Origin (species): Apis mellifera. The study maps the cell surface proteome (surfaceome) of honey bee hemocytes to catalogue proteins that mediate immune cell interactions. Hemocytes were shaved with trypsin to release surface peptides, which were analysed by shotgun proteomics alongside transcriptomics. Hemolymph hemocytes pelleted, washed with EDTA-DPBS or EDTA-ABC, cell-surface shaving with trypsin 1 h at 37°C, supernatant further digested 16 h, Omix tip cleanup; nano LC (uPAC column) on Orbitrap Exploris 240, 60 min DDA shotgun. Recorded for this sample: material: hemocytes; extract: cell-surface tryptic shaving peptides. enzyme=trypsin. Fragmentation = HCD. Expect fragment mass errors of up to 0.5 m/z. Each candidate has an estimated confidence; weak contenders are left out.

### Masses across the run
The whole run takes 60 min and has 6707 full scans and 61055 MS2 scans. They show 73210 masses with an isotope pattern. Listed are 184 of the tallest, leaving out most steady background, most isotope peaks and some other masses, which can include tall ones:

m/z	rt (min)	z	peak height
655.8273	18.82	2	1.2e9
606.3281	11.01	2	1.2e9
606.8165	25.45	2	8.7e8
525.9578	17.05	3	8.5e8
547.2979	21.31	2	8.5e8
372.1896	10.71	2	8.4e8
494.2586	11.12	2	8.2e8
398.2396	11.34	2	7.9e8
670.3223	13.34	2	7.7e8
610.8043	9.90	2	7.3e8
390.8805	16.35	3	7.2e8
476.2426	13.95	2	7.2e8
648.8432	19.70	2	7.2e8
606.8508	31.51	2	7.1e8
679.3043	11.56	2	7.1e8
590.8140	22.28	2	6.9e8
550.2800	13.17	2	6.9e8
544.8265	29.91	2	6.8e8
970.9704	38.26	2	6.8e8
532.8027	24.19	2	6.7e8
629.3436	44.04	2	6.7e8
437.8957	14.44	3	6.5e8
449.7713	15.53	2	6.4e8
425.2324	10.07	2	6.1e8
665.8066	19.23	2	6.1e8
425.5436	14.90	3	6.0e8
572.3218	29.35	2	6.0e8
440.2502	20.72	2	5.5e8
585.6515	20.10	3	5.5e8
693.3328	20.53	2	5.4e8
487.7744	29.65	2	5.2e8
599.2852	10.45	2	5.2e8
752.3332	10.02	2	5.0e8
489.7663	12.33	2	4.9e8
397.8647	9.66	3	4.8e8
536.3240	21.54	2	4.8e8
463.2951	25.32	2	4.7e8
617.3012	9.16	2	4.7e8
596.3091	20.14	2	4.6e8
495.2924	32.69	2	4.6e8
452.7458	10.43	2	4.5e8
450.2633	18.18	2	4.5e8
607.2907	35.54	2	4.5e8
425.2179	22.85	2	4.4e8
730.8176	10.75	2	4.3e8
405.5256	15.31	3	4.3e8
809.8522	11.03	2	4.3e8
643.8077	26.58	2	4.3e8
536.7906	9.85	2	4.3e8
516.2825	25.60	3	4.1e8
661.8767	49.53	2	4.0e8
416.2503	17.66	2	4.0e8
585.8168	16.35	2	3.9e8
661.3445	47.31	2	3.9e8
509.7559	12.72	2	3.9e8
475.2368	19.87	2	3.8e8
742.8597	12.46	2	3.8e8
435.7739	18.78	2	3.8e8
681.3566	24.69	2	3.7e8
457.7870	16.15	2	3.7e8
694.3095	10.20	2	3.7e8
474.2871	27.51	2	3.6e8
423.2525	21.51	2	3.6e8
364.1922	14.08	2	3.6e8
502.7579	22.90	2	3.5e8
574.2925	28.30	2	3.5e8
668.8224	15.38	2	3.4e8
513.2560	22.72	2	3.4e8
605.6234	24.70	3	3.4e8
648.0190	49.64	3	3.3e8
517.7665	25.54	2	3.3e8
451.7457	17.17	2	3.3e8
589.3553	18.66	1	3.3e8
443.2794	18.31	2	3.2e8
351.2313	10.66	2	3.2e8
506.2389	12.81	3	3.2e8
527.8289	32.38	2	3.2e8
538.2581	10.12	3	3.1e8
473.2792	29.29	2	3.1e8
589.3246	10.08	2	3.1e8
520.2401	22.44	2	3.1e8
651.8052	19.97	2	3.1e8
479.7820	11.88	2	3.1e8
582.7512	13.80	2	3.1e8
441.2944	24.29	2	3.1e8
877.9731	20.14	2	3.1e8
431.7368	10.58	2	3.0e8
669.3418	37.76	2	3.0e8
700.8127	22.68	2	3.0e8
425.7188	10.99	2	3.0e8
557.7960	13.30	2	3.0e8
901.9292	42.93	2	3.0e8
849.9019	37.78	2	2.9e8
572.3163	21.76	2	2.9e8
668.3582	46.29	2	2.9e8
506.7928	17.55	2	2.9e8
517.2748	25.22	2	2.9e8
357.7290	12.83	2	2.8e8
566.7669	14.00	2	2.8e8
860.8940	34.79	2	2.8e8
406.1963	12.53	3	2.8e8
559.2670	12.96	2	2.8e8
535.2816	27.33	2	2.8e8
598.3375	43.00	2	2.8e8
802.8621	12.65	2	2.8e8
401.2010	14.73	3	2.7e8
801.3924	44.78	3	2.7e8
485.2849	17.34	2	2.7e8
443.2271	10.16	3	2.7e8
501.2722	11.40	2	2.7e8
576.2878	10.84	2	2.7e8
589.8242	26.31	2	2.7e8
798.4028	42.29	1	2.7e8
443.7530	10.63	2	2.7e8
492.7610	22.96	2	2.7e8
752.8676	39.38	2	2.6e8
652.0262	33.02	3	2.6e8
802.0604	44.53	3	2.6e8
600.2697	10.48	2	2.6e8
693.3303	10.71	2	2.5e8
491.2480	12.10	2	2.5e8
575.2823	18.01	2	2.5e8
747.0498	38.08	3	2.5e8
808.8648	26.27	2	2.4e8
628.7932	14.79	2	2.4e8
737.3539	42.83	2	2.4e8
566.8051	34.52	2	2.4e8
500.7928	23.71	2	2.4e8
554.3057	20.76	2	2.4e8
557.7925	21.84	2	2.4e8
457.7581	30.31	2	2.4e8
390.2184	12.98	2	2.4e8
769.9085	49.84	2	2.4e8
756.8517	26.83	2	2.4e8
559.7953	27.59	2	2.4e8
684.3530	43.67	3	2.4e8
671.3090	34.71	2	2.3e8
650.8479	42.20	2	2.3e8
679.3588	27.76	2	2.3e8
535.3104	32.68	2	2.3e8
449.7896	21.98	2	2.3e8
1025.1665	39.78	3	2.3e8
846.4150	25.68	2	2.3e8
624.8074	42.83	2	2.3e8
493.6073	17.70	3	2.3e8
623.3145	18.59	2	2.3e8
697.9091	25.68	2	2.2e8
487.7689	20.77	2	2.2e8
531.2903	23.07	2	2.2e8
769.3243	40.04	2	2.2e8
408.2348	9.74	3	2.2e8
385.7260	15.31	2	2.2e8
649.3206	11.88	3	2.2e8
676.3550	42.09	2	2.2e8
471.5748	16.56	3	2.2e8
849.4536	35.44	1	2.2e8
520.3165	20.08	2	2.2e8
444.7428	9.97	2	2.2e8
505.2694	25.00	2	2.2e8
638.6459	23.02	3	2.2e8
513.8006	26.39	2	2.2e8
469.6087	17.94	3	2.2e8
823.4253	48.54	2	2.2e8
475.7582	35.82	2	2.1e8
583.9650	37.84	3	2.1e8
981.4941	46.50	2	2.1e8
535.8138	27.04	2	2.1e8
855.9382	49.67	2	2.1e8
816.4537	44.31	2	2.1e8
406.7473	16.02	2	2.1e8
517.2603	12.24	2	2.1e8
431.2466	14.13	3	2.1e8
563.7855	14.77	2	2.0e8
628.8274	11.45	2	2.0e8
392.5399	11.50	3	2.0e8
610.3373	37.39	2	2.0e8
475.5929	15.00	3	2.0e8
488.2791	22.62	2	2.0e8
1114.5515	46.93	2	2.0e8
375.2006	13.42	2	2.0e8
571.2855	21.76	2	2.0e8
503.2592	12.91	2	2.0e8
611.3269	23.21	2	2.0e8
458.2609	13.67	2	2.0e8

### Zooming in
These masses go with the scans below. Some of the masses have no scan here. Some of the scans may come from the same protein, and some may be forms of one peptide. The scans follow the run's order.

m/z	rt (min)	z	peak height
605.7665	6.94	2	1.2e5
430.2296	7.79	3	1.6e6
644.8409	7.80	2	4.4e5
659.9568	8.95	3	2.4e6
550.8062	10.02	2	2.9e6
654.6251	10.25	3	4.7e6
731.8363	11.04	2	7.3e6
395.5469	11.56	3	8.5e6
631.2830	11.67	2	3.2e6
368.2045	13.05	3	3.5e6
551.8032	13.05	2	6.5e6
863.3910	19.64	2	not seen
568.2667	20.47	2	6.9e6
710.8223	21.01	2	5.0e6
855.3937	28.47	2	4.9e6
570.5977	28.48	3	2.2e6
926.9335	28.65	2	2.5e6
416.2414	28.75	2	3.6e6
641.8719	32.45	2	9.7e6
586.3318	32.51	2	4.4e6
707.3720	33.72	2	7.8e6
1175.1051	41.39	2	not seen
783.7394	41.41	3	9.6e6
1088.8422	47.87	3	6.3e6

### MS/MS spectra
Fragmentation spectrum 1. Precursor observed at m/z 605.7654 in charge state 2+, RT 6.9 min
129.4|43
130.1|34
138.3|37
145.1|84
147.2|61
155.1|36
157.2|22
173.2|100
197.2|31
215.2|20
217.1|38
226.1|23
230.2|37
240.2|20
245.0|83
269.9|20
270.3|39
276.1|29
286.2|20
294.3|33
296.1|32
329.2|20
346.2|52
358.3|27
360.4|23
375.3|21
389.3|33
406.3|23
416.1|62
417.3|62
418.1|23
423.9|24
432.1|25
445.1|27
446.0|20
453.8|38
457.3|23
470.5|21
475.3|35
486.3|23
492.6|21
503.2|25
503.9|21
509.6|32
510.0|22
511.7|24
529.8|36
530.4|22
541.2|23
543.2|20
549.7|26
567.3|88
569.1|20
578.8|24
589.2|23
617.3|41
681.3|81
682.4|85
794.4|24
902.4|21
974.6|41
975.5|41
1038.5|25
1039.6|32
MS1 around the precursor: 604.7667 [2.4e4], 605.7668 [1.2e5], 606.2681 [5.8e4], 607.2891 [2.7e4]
Candidate: ATDEINSGEM(+15.99)K, probability 99%
Protein: Nucleoprotein TPR (LOC412508, A0A7M7GU02)
Assignments: y(1) = 147.2; y(2) = 294.3; y(5) = 567.3; y(6) = 681.3; y(7) = 794.4; y(9) = 1038.5; b(2) = 173.2; b(5) = 530.4; y(3)-17 = 406.3; b(2)-18 = 155.1; a(2) = 145.1

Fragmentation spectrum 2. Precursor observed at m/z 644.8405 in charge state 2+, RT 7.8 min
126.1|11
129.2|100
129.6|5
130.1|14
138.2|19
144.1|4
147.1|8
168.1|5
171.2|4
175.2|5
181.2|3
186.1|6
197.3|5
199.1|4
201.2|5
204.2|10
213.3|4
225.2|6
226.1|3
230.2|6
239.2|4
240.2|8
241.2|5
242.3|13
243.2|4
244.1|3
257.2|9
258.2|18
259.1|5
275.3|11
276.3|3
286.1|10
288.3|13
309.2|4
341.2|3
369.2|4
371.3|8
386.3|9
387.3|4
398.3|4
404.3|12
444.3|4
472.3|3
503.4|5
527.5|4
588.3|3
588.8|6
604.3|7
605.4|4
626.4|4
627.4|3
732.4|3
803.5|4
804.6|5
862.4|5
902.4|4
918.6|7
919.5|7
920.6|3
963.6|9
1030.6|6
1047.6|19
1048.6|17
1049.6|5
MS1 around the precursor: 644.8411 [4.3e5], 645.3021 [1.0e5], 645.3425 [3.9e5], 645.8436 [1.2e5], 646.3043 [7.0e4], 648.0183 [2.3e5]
Candidate: LKEDAQTVEQK, probability 99%
Protein: Nucleoprotein TPR (LOC412508, A0A7M7GU02)
Assignments: y(1) = 147.1; y(2) = 275.3; y(3) = 404.3; y(4) = 503.4; y(5) = 604.3; y(6) = 732.4; y(7) = 803.5; y(8) = 918.6; y(9) = 1047.6; b(2) = 242.3; b(3) = 371.3; y(1)-18 = 129.2; y(2)-18 = 257.2; y(2)-17 = 258.2; y(3)-18 = 386.3; y(9)-17 = 1030.6; b(2)-17 = 225.2

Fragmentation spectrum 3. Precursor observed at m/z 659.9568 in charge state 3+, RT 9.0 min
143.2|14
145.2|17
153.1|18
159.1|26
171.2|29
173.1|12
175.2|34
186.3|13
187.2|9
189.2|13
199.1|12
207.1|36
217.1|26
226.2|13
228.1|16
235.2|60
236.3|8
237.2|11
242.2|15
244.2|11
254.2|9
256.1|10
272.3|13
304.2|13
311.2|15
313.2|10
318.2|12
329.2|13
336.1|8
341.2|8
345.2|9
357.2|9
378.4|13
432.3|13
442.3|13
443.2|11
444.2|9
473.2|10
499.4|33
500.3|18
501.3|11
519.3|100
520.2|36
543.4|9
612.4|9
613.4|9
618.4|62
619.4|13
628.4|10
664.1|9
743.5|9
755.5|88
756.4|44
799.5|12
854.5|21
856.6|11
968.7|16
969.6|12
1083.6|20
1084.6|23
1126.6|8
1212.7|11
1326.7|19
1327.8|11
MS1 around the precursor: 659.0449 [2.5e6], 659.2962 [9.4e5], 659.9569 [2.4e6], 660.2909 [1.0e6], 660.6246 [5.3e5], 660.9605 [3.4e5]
Candidate: M(+15.99)STGTSANEDNVHVSQER, probability 99%
Protein: Nucleoprotein TPR (LOC412508, A0A7M7GU02)
Assignments: y(1) = 175.2; y(2) = 304.2; y(3) = 432.3; y(4) = 519.3; y(5) = 618.4; y(6) = 755.5; y(6)^2+ = 378.4; y(7) = 854.5; y(8) = 968.7; y(9) = 1083.6; y(10) = 1212.7; y(11) = 1326.7; y(11)^2+ = 664.1; b(2) = 235.2; b(3) = 336.1; b(12)^2+ = 612.4; b(2)-18 = 217.1; b(3)-18 = 318.2; a(2) = 207.1; y(4) 13C = 520.2; y(5) 13C = 619.4; y(6) 13C = 756.4; y(8) 13C = 969.6; y(11) 13C = 1327.8

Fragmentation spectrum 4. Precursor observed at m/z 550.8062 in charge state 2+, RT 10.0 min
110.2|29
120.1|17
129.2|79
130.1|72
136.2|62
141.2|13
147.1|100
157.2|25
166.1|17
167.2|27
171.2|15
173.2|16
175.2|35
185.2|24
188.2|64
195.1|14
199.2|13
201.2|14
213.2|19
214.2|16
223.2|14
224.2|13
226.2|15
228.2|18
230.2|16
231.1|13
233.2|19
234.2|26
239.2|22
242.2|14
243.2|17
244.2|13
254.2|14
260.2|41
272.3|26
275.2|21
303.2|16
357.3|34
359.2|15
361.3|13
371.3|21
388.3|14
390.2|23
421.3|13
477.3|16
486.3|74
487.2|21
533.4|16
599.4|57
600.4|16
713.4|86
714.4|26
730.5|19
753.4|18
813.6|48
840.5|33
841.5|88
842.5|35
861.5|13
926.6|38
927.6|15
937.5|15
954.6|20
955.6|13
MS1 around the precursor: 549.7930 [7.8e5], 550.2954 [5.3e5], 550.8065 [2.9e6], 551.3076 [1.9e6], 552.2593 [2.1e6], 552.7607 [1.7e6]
Candidate: RAEELNQLK, probability 95%
Protein: Nucleoprotein TPR (LOC412508, A0A7M7GU02)
Assignments: y(1) = 147.1; y(2) = 260.2; y(3) = 388.3; b(2) = 228.2; b(3) = 357.3; b(4) = 486.3; b(5) = 599.4; b(6) = 713.4; b(7) = 841.5; b(8) = 954.6; y(2)-18 = 242.2; y(3)-17 = 371.3; b(8)-17 = 937.5; a(1) = 129.2; b(4) 13C = 487.2; b(5) 13C = 600.4; b(6) 13C = 714.4; b(7) 13C = 842.5; b(8) 13C = 955.6

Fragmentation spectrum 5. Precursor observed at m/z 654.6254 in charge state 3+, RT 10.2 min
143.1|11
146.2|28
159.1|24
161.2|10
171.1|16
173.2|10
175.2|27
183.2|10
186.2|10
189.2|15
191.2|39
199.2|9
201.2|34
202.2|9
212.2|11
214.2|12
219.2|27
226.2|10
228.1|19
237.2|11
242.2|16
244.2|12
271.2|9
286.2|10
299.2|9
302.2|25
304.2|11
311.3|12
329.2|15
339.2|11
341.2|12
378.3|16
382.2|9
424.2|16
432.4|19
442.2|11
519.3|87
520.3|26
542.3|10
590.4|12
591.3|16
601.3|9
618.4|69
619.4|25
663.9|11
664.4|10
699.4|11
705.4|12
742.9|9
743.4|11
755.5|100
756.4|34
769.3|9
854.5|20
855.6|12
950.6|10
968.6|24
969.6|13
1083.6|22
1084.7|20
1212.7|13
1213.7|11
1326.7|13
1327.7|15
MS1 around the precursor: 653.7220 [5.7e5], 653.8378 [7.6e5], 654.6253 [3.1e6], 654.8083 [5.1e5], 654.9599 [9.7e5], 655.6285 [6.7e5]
Compared with scan 3, the neutral mass is about 15.99 Da lighter. Recurring here: that scan's y(5), y(6), y(6)^2+, y(7), y(8), y(9), y(10) and y(11). Shifted by that mass: scan 3's b(2) to 219.2.
Candidate: MSTGTSANEDNVHVSQER, probability 99%
Protein: Nucleoprotein TPR (LOC412508, A0A7M7GU02)
Assignments: y(1) = 175.2; y(2) = 304.2; y(3) = 432.4; y(4) = 519.3; y(5) = 618.4; y(6) = 755.5; y(6)^2+ = 378.3; y(7) = 854.5; y(8) = 968.6; y(9) = 1083.6; y(9)^2+ = 542.3; y(10) = 1212.7; y(11) = 1326.7; y(12)^2+ = 699.4; y(13)^2+ = 742.9; b(2) = 219.2; y(2)-18 = 286.2; y(8)-18 = 950.6; b(2)-18 = 201.2; b(3)-18 = 302.2; a(2) = 191.2; y(11)^2+ or b(13)-18^2+ = 663.9; y(4) 13C = 520.3; y(5) 13C = 619.4; y(6) 13C = 756.4; y(7) 13C = 855.6; y(8) 13C = 969.6; y(10) 13C = 1213.7

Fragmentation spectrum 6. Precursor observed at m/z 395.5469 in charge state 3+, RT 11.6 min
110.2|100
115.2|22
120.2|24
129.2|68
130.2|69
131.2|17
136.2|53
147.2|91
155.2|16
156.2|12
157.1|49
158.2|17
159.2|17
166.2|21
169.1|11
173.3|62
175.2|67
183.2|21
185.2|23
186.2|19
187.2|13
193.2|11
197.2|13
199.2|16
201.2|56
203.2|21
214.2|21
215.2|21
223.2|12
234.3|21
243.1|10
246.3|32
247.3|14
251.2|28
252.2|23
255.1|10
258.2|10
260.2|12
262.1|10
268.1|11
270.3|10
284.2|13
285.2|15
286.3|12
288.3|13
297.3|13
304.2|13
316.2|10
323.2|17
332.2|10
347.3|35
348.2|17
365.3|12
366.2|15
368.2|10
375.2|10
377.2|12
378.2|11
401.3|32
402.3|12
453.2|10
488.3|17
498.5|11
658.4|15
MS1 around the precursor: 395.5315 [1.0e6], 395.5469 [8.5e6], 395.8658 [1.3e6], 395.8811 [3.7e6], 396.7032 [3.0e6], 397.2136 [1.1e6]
Candidate: SDLHNASITVK, probability 99%
Protein: Nucleoprotein TPR (LOC412508, A0A7M7GU02)
Assignments: y(1) = 147.2; y(2) = 246.3; y(3) = 347.3; b(2) = 203.2; b(3) = 316.2; b(4) = 453.2; b(5)^2+ = 284.2; y(1)-18 = 129.2; b(2)-18 = 185.2; a(2) = 175.2; a(3) = 288.3; Imm-H = 110.2

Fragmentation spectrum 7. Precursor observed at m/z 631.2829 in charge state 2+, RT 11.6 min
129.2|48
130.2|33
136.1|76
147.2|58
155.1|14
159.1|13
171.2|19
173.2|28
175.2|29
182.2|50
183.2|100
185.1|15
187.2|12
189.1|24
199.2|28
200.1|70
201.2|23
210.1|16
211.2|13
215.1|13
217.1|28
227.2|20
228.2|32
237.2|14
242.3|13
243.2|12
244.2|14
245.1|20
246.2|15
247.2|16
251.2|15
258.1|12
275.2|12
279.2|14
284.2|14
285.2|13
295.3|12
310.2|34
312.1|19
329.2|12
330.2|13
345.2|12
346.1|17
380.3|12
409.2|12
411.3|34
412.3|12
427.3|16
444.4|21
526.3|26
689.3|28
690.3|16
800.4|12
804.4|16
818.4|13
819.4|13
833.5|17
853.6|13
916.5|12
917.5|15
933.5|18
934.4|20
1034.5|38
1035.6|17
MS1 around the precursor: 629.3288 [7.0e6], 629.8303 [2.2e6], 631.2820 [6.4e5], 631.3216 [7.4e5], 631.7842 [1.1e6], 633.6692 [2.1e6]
Candidate: QVTDEYDTYK, probability 99%
Protein: Nucleoprotein TPR (LOC412508, A0A7M7GU02)
Assignments: y(1) = 147.2; y(2) = 310.2; y(3) = 411.3; y(4) = 526.3; y(5) = 689.3; y(5)^2+ = 345.2; y(6) = 818.4; y(7) = 933.5; y(8) = 1034.5; b(2) = 228.2; b(3) = 329.2; b(4) = 444.4; y(1)-18 = 129.2; y(6)-18 = 800.4; b(2)-18 = 210.1; b(3)-17 = 312.1; b(4)-17 = 427.3; b(8)-18 = 934.4; a(2) = 200.1; Imm-Y = 136.1; y(3) 13C = 412.3; y(5) 13C = 690.3; y(8) 13C = 1035.6

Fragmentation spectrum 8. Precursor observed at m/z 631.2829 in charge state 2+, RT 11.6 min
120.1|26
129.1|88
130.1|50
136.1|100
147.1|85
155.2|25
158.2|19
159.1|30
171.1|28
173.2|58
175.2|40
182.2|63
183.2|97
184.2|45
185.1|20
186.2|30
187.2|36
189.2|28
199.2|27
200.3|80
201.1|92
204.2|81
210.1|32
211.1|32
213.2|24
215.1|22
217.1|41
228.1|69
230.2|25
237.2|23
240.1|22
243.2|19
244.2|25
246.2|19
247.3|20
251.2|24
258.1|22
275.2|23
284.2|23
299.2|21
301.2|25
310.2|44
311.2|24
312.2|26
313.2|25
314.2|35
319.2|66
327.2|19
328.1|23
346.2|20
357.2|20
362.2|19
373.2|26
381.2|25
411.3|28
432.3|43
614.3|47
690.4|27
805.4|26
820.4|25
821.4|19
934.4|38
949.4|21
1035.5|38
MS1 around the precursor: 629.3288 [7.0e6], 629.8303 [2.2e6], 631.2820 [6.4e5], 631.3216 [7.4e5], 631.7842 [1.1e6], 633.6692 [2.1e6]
Same precursor as scan 7 and at about the same time. Shared peaks include that scan's b(2), y(1), y(2) and y(3).
Candidate: QVTDEYDTYK, probability 90%
Protein: Nucleoprotein TPR (LOC412508, A0A7M7GU02)
Assignments: y(1) = 147.1; y(2) = 310.2; y(3) = 411.3; b(2) = 228.1; y(1)-18 = 129.1; b(2)-18 = 210.1; b(3)-17 = 312.2; b(8)-18 = 934.4; a(2) = 200.3; a(3) = 301.2; Imm-Y = 136.1

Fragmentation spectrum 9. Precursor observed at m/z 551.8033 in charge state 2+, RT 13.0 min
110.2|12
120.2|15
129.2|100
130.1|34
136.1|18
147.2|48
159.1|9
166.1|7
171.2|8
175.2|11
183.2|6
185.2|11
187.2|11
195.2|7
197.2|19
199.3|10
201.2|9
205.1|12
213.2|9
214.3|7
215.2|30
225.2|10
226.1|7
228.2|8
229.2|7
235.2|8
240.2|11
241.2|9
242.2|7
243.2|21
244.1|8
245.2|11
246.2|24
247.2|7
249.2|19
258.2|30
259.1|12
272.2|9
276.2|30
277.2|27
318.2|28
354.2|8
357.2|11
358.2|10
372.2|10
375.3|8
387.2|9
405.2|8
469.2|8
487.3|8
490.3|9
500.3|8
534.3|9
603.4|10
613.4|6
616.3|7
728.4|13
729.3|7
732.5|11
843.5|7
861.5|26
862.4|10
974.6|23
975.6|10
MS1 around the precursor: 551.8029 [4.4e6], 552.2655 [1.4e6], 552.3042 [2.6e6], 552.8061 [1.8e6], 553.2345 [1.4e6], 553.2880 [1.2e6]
Candidate: KLEELDEVK, probability 99%
Protein: Nucleoprotein TPR (LOC412508, A0A7M7GU02)
Assignments: y(1) = 147.2; y(2) = 246.2; y(3) = 375.3; y(4) = 490.3; y(5) = 603.4; y(6) = 732.5; y(7) = 861.5; y(8) = 974.6; b(4) = 500.3; b(5) = 613.4; b(6) = 728.4; y(1)-18 = 129.2; y(2)-18 = 228.2; y(7)-18 = 843.5; b(2)-17 = 225.2; b(3)-17 = 354.2; b(6) 13C = 729.3; y(7) 13C = 862.4; y(8) 13C = 975.6

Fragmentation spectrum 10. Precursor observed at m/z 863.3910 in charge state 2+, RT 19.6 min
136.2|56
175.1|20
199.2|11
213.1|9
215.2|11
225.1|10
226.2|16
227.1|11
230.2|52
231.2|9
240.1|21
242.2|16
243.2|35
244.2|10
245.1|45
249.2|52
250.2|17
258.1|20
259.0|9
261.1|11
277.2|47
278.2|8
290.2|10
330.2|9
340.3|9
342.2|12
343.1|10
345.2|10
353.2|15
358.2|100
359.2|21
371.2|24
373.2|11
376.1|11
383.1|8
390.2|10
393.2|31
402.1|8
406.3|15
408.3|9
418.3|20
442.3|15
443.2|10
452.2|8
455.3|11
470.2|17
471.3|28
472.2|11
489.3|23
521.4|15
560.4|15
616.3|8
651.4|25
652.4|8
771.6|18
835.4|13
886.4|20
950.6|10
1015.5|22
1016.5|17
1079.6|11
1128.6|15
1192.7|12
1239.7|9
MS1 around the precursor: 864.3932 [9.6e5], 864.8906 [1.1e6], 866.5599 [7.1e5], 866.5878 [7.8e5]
Candidate: YLEQLEDM(+15.99)QAAQDR, probability 99%
Protein: Nucleoprotein TPR (LOC412508, A0A7M7GU02)
Assignments: y(1) = 175.1; y(2) = 290.2; y(3) = 418.3; y(4) = 489.3; y(5) = 560.4; y(7) = 835.4; y(8) = 950.6; y(9) = 1079.6; y(10) = 1192.7; b(2) = 277.2; b(3) = 406.3; y(4)-18 = 471.3; a(2) = 249.2; y(4)-18 13C = 472.2

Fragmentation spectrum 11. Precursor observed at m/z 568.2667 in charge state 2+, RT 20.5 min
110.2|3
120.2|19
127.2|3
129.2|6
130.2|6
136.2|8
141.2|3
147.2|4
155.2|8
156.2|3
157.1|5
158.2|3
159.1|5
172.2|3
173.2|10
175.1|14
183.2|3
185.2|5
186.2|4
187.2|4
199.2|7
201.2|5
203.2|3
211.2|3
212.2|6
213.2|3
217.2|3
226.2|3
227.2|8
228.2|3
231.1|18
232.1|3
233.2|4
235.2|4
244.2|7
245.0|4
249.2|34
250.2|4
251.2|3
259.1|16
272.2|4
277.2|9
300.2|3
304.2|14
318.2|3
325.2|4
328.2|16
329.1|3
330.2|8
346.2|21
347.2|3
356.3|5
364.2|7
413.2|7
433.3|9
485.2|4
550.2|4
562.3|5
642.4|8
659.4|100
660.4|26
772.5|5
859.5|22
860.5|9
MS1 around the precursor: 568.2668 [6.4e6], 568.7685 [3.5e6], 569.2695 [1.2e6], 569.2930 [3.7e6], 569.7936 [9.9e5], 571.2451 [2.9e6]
Candidate: EFSIPEEER, probability 99%
Protein: Nucleoprotein TPR (LOC412508, A0A7M7GU02)
Assignments: y(1) = 175.1; y(2) = 304.2; y(3) = 433.3; y(4) = 562.3; y(5) = 659.4; y(5)^2+ = 330.2; y(6) = 772.5; y(7) = 859.5; b(2) = 277.2; b(3) = 364.2; y(5)-17 = 642.4; b(2)-18 = 259.1; b(3)-18 = 346.2; a(2) = 249.2; Imm-F = 120.2; y(5) 13C = 660.4; y(7) 13C = 860.5

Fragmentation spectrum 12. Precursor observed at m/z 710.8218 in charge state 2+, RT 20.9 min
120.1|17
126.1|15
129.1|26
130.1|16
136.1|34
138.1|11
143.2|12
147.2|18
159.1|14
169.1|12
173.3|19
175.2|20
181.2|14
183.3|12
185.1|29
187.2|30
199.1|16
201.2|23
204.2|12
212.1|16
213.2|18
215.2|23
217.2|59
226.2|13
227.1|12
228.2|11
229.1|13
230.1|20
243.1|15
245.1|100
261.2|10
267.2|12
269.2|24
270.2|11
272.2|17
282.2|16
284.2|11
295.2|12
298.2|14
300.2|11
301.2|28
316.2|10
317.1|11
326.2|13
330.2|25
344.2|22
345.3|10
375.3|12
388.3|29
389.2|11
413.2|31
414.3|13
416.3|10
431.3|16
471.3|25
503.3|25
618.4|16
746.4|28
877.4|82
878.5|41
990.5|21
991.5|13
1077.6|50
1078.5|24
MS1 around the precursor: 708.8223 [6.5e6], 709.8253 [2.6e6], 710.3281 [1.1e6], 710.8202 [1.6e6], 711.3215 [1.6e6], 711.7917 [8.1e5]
Candidate: DEVSIMQDDVNR, probability 99%
Protein: Nucleoprotein TPR (LOC412508, A0A7M7GU02)
Assignments: y(1) = 175.2; y(3) = 388.3; y(4) = 503.3; y(5) = 618.4; y(6) = 746.4; y(7) = 877.4; y(8) = 990.5; y(9) = 1077.6; b(2) = 245.1; b(3) = 344.2; b(4) = 431.3; y(2)-17 = 272.2; b(3)-18 = 326.2; b(4)-18 = 413.2; a(2) = 217.2; a(3) = 316.2; y(3) 13C = 389.2; y(7) 13C = 878.5; y(8) 13C = 991.5; y(9) 13C = 1078.5

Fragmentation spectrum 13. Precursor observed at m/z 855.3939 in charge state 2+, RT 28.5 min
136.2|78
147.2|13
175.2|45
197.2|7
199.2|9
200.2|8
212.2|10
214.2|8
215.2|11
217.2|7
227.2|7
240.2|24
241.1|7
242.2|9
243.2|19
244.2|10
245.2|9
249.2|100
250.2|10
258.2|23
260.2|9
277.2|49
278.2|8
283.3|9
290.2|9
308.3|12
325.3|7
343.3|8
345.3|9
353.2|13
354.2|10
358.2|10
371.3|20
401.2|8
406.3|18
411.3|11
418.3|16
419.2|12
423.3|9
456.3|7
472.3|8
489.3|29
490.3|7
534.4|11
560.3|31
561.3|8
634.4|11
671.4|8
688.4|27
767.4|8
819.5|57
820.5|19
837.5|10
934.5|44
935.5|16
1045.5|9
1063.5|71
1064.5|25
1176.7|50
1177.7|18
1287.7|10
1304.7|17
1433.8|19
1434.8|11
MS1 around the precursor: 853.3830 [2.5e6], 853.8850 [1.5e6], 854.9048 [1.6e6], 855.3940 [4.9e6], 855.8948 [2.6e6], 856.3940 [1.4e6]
Against scan 10, the neutral mass is about 15.99 Da lighter. Shared peaks include that scan's b(2), b(3), y(1), y(2), y(3), y(4) and y(5). Moved by the same mass: that scan's y(7) to 819.5, y(8) to 934.5, y(9) to 1063.5, y(10) to 1176.7.
Candidate: YLEQLEDMQAAQDR, probability 99%
Protein: Nucleoprotein TPR (LOC412508, A0A7M7GU02)
Assignments: y(1) = 175.2; y(2) = 290.2; y(3) = 418.3; y(4) = 489.3; y(5) = 560.3; y(6) = 688.4; y(7) = 819.5; y(8) = 934.5; y(9) = 1063.5; y(10) = 1176.7; y(11) = 1304.7; y(12) = 1433.8; b(2) = 277.2; b(3) = 406.3; b(4) = 534.4; y(4)-17 = 472.3; y(6)-17 = 671.4; y(9)-18 = 1045.5; y(11)-17 = 1287.7; b(2)-17 = 260.2; a(2) = 249.2; y(3)-17 or y(7)-18^2+ = 401.2; y(4) 13C = 490.3; y(5) 13C = 561.3; y(7) 13C = 820.5; y(8) 13C = 935.5; y(9) 13C = 1064.5; y(10) 13C = 1177.7; y(12) 13C = 1434.8

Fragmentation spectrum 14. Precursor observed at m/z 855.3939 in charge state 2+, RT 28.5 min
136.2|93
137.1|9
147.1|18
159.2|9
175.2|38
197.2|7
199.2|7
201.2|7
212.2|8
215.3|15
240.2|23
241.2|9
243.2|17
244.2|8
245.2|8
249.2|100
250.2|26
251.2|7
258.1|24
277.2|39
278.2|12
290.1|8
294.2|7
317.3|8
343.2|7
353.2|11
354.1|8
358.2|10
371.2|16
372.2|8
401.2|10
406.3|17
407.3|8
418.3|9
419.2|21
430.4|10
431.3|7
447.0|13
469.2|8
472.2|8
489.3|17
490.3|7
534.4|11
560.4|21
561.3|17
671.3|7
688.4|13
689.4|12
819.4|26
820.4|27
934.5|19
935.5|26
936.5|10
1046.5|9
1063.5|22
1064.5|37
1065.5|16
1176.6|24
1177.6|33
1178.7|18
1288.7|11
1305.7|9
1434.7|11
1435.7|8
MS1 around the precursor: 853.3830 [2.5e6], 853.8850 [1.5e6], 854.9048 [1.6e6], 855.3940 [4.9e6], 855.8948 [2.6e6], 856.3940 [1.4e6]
The same precursor as scan 13 and at about the same time. Shared peaks include scan 13's y(3), y(4), y(5), y(6), y(7), y(8), y(9) and y(10).
Candidate: YLEQLEDMQAAQDR, probability 99%
Protein: Nucleoprotein TPR (LOC412508, A0A7M7GU02)
Assignments: y(1) = 175.2; y(2) = 290.1; y(3) = 418.3; y(4) = 489.3; y(5) = 560.4; y(6) = 688.4; y(7) = 819.4; y(8) = 934.5; y(9) = 1063.5; y(10) = 1176.6; b(2) = 277.2; b(3) = 406.3; b(4) = 534.4; y(4)-17 = 472.2; y(6)-17 = 671.3; y(9)-17 = 1046.5; a(2) = 249.2; y(3)-17 or y(7)-18^2+ = 401.2; y(4) 13C = 490.3

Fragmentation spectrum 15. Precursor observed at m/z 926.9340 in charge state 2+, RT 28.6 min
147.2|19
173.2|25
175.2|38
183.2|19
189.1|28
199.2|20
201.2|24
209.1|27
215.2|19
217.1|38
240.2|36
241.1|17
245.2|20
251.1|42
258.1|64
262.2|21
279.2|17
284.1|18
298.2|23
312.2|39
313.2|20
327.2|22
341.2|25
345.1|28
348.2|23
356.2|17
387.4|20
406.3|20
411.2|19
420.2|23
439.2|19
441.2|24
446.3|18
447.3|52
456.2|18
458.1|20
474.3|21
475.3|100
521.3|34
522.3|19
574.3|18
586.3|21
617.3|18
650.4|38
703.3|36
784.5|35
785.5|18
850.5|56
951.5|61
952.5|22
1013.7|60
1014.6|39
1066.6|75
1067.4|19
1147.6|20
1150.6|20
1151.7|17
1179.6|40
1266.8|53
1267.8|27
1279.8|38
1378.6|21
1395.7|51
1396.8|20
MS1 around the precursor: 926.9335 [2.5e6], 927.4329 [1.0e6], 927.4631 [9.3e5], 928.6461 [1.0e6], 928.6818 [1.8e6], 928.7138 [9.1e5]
Candidate: ISEQESLDTSLETMNR, probability 99%
Protein: Nucleoprotein TPR (LOC412508, A0A7M7GU02)
Assignments: y(1) = 175.2; y(3) = 420.2; y(4) = 521.3; y(5) = 650.4; y(7) = 850.5; y(8) = 951.5; y(9) = 1066.6; y(10) = 1179.6; y(11) = 1266.8; y(12) = 1395.7; b(2) = 201.2; b(2)-18 = 183.2; b(3)-18 = 312.2; b(4)-17 = 441.2; a(2) = 173.2; y(8) 13C = 952.5; y(11) 13C = 1267.8; y(12) 13C = 1396.8

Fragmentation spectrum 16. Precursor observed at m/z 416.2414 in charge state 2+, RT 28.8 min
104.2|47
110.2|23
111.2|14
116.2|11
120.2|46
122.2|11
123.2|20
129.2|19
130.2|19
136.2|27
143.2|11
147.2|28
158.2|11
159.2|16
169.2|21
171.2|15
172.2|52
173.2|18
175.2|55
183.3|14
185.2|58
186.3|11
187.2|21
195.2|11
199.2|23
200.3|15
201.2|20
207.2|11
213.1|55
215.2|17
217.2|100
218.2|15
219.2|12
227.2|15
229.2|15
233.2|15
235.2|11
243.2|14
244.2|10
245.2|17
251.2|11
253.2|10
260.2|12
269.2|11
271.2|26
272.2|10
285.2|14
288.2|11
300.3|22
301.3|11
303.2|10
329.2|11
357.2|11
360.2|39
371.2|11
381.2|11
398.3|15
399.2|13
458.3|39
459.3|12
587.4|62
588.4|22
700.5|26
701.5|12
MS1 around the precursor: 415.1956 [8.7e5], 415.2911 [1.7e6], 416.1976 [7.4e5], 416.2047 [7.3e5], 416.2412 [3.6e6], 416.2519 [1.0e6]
Candidate: MLEGLLR, probability 80%; else anything else, probability 20%
Protein: Nucleoprotein TPR (LOC412508, A0A7M7GU02), if the peptide is right
Assignments: y(1) = 175.2; y(2) = 288.2; y(4) = 458.3; y(5) = 587.4; y(6) = 700.5; b(2) = 245.2; b(2)-18 = 227.2; a(2) = 217.2; y(4) 13C = 459.3; y(5) 13C = 588.4; y(6) 13C = 701.5

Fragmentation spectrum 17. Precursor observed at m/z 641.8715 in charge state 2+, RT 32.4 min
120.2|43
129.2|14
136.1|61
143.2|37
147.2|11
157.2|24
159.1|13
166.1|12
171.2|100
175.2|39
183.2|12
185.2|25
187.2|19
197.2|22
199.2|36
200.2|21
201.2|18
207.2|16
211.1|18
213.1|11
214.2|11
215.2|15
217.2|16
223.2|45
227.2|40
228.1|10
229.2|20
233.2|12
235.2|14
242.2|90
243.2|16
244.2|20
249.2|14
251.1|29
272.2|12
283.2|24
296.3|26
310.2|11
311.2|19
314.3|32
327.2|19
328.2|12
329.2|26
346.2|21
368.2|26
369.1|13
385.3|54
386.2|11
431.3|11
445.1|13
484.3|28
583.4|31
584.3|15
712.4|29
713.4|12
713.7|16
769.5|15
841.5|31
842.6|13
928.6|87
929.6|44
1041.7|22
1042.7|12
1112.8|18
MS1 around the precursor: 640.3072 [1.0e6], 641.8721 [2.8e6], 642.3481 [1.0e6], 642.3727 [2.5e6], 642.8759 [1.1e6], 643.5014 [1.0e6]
Candidate: VAALSEEVVPLR, probability 99%
Protein: Nucleoprotein TPR (LOC412508, A0A7M7GU02)
Assignments: y(1) = 175.2; y(3) = 385.3; y(4) = 484.3; y(5) = 583.4; y(6) = 712.4; y(7) = 841.5; y(8) = 928.6; y(9) = 1041.7; y(10) = 1112.8; b(2) = 171.2; b(3) = 242.2; y(1)-18 = 157.2; y(3)-17 = 368.2; a(2) = 143.2; a(4) = 327.2; y(3) 13C = 386.2; y(5) 13C = 584.3; y(6) 13C = 713.4; y(7) 13C = 842.6; y(8) 13C = 929.6; y(9) 13C = 1042.7

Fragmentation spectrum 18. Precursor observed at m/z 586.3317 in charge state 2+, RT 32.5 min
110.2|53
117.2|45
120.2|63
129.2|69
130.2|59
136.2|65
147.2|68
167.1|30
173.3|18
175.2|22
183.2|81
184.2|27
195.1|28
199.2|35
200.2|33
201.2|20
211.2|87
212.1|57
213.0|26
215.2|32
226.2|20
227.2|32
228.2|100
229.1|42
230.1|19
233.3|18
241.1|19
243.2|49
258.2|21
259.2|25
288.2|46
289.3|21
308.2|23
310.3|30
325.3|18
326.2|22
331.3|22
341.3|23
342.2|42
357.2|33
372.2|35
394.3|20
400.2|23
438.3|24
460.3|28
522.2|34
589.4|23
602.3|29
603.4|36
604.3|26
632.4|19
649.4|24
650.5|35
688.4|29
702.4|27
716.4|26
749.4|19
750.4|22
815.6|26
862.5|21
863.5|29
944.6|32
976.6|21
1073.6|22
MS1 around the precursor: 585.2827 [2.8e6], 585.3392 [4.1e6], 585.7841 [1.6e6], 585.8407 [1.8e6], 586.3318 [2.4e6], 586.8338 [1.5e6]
Candidate: VQELIEELAK, probability 99%
Protein: Nucleoprotein TPR (LOC412508, A0A7M7GU02)
Assignments: y(1) = 147.2; y(3) = 331.3; y(4) = 460.3; y(5) = 589.4; y(6) = 702.4; y(7) = 815.6; y(8) = 944.6; b(2) = 228.2; b(3) = 357.2; y(1)-18 = 129.2; b(2)-17 = 211.2

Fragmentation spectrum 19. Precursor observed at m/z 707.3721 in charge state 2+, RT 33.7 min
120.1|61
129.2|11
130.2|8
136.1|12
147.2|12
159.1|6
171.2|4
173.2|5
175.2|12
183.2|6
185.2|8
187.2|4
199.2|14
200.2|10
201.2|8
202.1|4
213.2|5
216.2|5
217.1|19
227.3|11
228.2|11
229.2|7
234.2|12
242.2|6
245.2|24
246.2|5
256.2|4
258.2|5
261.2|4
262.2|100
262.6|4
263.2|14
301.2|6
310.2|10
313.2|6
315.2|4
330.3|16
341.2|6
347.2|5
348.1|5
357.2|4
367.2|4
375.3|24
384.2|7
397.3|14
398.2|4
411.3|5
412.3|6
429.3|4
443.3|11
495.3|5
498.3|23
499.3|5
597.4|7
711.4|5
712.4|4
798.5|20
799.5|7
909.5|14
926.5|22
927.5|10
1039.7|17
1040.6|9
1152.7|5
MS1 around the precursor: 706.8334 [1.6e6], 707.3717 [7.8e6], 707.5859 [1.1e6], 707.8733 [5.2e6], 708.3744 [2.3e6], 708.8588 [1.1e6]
Candidate: FNLLQSNVTSYK, probability 99%
Protein: Nucleoprotein TPR (LOC412508, A0A7M7GU02)
Assignments: y(1) = 147.2; y(2) = 310.2; y(3) = 397.3; y(4) = 498.3; y(5) = 597.4; y(6) = 711.4; y(7) = 798.5; y(8) = 926.5; y(9) = 1039.7; y(10) = 1152.7; b(2) = 262.2; b(3) = 375.3; y(1)-18 = 129.2; y(8)-17 = 909.5; b(2)-17 = 245.2; b(3)-18 = 357.2; a(2) = 234.2; a(3) = 347.2; Imm-Y = 136.1; y(3) 13C = 398.2; y(4) 13C = 499.3; y(8) 13C = 927.5; y(9) 13C = 1040.6

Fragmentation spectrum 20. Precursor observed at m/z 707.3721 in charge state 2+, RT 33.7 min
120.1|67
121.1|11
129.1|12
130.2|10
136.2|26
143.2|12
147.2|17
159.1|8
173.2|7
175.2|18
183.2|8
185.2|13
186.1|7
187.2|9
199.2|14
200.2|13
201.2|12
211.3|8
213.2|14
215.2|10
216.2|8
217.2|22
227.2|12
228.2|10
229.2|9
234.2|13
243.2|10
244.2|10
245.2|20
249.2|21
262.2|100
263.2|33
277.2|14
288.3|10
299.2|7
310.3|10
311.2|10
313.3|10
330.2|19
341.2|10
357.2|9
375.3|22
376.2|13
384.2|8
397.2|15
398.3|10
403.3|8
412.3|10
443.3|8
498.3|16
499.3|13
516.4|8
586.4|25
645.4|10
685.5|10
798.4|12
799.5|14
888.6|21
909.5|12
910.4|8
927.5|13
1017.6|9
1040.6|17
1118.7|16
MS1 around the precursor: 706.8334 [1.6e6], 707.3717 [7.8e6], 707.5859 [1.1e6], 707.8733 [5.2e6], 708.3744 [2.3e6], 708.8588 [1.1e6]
The same precursor as scan 19 and at about the same time. Shared peaks include that scan's b(2), b(3), y(1), y(2), y(3), y(4) and y(7).
Candidate: FNLLQSNVTSYK, probability 99%
Protein: Nucleoprotein TPR (LOC412508, A0A7M7GU02)
Assignments: y(1) = 147.2; y(2) = 310.3; y(3) = 397.2; y(4) = 498.3; y(7) = 798.4; b(2) = 262.2; b(3) = 375.3; b(9) = 1017.6; y(1)-18 = 129.1; y(8)-17 = 909.5; b(2)-18 = 244.2; b(2)-17 = 245.2; b(3)-18 = 357.2; b(6)-18 = 685.5; b(7)-18 = 799.5; a(2) = 234.2; a(8) = 888.6; Imm-Y = 136.2; y(8)-17 13C = 910.4

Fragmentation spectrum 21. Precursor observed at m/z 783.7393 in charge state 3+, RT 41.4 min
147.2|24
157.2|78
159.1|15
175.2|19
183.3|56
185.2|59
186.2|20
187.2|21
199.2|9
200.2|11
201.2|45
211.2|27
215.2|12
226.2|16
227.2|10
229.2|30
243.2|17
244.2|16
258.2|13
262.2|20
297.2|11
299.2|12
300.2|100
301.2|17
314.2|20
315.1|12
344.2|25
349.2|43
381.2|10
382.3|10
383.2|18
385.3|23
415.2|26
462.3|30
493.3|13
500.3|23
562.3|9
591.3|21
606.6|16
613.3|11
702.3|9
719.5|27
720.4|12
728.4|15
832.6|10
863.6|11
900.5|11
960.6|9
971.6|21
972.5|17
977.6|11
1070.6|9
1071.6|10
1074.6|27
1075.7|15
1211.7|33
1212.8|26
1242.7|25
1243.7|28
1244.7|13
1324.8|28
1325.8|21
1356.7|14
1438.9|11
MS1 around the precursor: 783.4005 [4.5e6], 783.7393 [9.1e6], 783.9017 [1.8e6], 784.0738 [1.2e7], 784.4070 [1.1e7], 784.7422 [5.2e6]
Candidate: IADLDAQNAILHNQIQELSDK, probability 99%
Protein: Nucleoprotein TPR (LOC412508, A0A7M7GU02)
Assignments: y(1) = 147.2; y(2) = 262.2; y(3) = 349.2; y(3)^2+ = 175.2; y(4) = 462.3; y(5) = 591.3; y(7) = 832.6; y(8) = 960.6; y(9) = 1074.6; y(10) = 1211.7; y(10)^2+ = 606.6; y(11) = 1324.8; b(2) = 185.2; b(3) = 300.2; a(2) = 157.2; y(6) or y(12)^2+ = 719.5; y(9) 13C = 1075.7; y(10) 13C = 1212.8; y(11) 13C = 1325.8

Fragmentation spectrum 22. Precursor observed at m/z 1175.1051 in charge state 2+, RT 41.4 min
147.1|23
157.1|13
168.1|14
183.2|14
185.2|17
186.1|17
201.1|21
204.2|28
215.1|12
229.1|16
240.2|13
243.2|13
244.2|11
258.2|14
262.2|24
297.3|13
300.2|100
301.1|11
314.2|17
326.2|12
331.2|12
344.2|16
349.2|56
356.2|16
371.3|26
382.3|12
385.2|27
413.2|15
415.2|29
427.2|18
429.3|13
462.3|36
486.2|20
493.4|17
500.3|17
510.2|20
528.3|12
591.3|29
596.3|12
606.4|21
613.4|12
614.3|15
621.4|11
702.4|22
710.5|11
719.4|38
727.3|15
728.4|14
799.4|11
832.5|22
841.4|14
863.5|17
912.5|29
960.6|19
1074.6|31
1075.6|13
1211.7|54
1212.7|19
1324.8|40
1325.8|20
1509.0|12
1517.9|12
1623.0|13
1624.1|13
The same neutral mass as scan 21, at another charge and at about the same time. The peaks in common include scan 21's y(4), y(5), y(7), y(8), y(9), y(10), y(10)^2+ and y(11).
Candidate: IADLDAQNAILHNQIQELSDK, probability 99%
Protein: Nucleoprotein TPR (LOC412508, A0A7M7GU02)
Assignments: y(1) = 147.1; y(2) = 262.2; y(3) = 349.2; y(4) = 462.3; y(5) = 591.3; y(6) = 719.4; y(7) = 832.5; y(8) = 960.6; y(9) = 1074.6; y(10) = 1211.7; y(10)^2+ = 606.4; y(11) = 1324.8; y(13) = 1509.0; y(14) = 1623.0; b(2) = 185.2; b(3) = 300.2; b(4) = 413.2; b(5) = 528.3; b(7) = 727.3; b(8) = 841.4; b(9) = 912.5; b(14) = 1517.9; y(3)-18 = 331.2; y(6)-17 = 702.4; b(5)-18 = 510.2; a(2) = 157.1; a(4) = 385.2; a(5) = 500.3; b(7)-17 or y(12)-18^2+ = 710.5; y(9) 13C = 1075.6; y(10) 13C = 1212.7; y(11) 13C = 1325.8; y(14) 13C = 1624.1

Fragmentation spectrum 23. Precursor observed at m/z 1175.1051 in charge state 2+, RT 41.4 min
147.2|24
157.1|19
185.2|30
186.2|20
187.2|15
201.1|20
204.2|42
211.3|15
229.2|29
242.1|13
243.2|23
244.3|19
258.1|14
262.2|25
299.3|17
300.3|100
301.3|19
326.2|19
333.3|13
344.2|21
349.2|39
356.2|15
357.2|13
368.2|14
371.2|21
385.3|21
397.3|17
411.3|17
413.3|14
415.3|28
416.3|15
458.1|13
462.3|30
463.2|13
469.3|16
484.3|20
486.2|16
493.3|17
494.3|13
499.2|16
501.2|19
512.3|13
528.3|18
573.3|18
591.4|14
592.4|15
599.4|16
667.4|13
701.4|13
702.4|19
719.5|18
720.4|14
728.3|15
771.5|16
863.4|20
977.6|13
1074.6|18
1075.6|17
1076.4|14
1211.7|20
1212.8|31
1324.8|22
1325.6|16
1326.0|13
The same precursor as scan 22 and at about the same time. The peaks in common include that scan's y(1), y(2), y(3), y(4), y(5), y(9), y(10) and y(11).
Candidate: IADLDAQNAILHNQIQELSDK, probability 99%
Protein: Nucleoprotein TPR (LOC412508, A0A7M7GU02)
Assignments: y(1) = 147.2; y(2) = 262.2; y(3) = 349.2; y(4) = 462.3; y(5) = 591.4; y(9) = 1074.6; y(10) = 1211.7; y(11) = 1324.8; b(2) = 185.2; b(3) = 300.3; b(4) = 413.3; b(5) = 528.3; b(6) = 599.4; y(6)-18 = 701.4; y(6)-17 = 702.4; a(4) = 385.3; y(6) or y(12)^2+ = 719.5; y(4) 13C = 463.2; y(11) 13C = 1325.6

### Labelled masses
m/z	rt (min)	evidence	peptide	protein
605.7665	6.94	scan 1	ATDEINSGEM(+15.99)K	Nucleoprotein TPR (A0A7M7GU02)
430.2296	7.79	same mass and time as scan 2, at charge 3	LKEDAQTVEQK	Nucleoprotein TPR (A0A7M7GU02)
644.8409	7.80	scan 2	LKEDAQTVEQK	Nucleoprotein TPR (A0A7M7GU02)
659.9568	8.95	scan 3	M(+15.99)STGTSANEDNVHVSQER	Nucleoprotein TPR (A0A7M7GU02)
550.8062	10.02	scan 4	RAEELNQLK	Nucleoprotein TPR (A0A7M7GU02)
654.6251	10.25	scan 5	MSTGTSANEDNVHVSQER	Nucleoprotein TPR (A0A7M7GU02)
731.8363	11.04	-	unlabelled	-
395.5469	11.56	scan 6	SDLHNASITVK	Nucleoprotein TPR (A0A7M7GU02)
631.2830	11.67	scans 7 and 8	QVTDEYDTYK	Nucleoprotein TPR (A0A7M7GU02)
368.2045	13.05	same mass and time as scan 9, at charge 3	KLEELDEVK	Nucleoprotein TPR (A0A7M7GU02)
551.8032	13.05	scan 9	KLEELDEVK	Nucleoprotein TPR (A0A7M7GU02)
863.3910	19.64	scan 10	YLEQLEDM(+15.99)QAAQDR	Nucleoprotein TPR (A0A7M7GU02)
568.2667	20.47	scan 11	EFSIPEEER	Nucleoprotein TPR (A0A7M7GU02)
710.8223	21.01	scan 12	DEVSIMQDDVNR	Nucleoprotein TPR (A0A7M7GU02)
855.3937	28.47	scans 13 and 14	YLEQLEDMQAAQDR	Nucleoprotein TPR (A0A7M7GU02)
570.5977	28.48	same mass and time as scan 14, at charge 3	YLEQLEDMQAAQDR	Nucleoprotein TPR (A0A7M7GU02)
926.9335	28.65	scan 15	ISEQESLDTSLETMNR	Nucleoprotein TPR (A0A7M7GU02)
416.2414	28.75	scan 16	MLEGLLR (uncertain)	Nucleoprotein TPR (A0A7M7GU02), if the peptide is right
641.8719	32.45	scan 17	VAALSEEVVPLR	Nucleoprotein TPR (A0A7M7GU02)
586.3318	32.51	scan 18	VQELIEELAK	Nucleoprotein TPR (A0A7M7GU02)
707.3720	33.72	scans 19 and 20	FNLLQSNVTSYK	Nucleoprotein TPR (A0A7M7GU02)
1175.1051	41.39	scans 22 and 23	IADLDAQNAILHNQIQELSDK	Nucleoprotein TPR (A0A7M7GU02)
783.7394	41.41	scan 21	IADLDAQNAILHNQIQELSDK	Nucleoprotein TPR (A0A7M7GU02)
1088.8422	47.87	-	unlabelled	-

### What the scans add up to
- Scans 1, 2, 3, 4, 5, 6, 7, 8, 9, 10, 11, 12, 13, 14, 15, 17, 18, 19, 20, 21, 22 and 23: 15 peptides of Nucleoprotein TPR (LOC412508, A0A7M7GU02). These scans cover residues 577-587, 593-606, 637-645, 656-667, 684-693, 735-746, 1021-1030, 1052-1060, 1068-1078, 1101-1111, 1151-1171, 1182-1197, 1313-1324, 1394-1402 and 1508-1525 of its 2378 residues. Scan 16 may belong here too.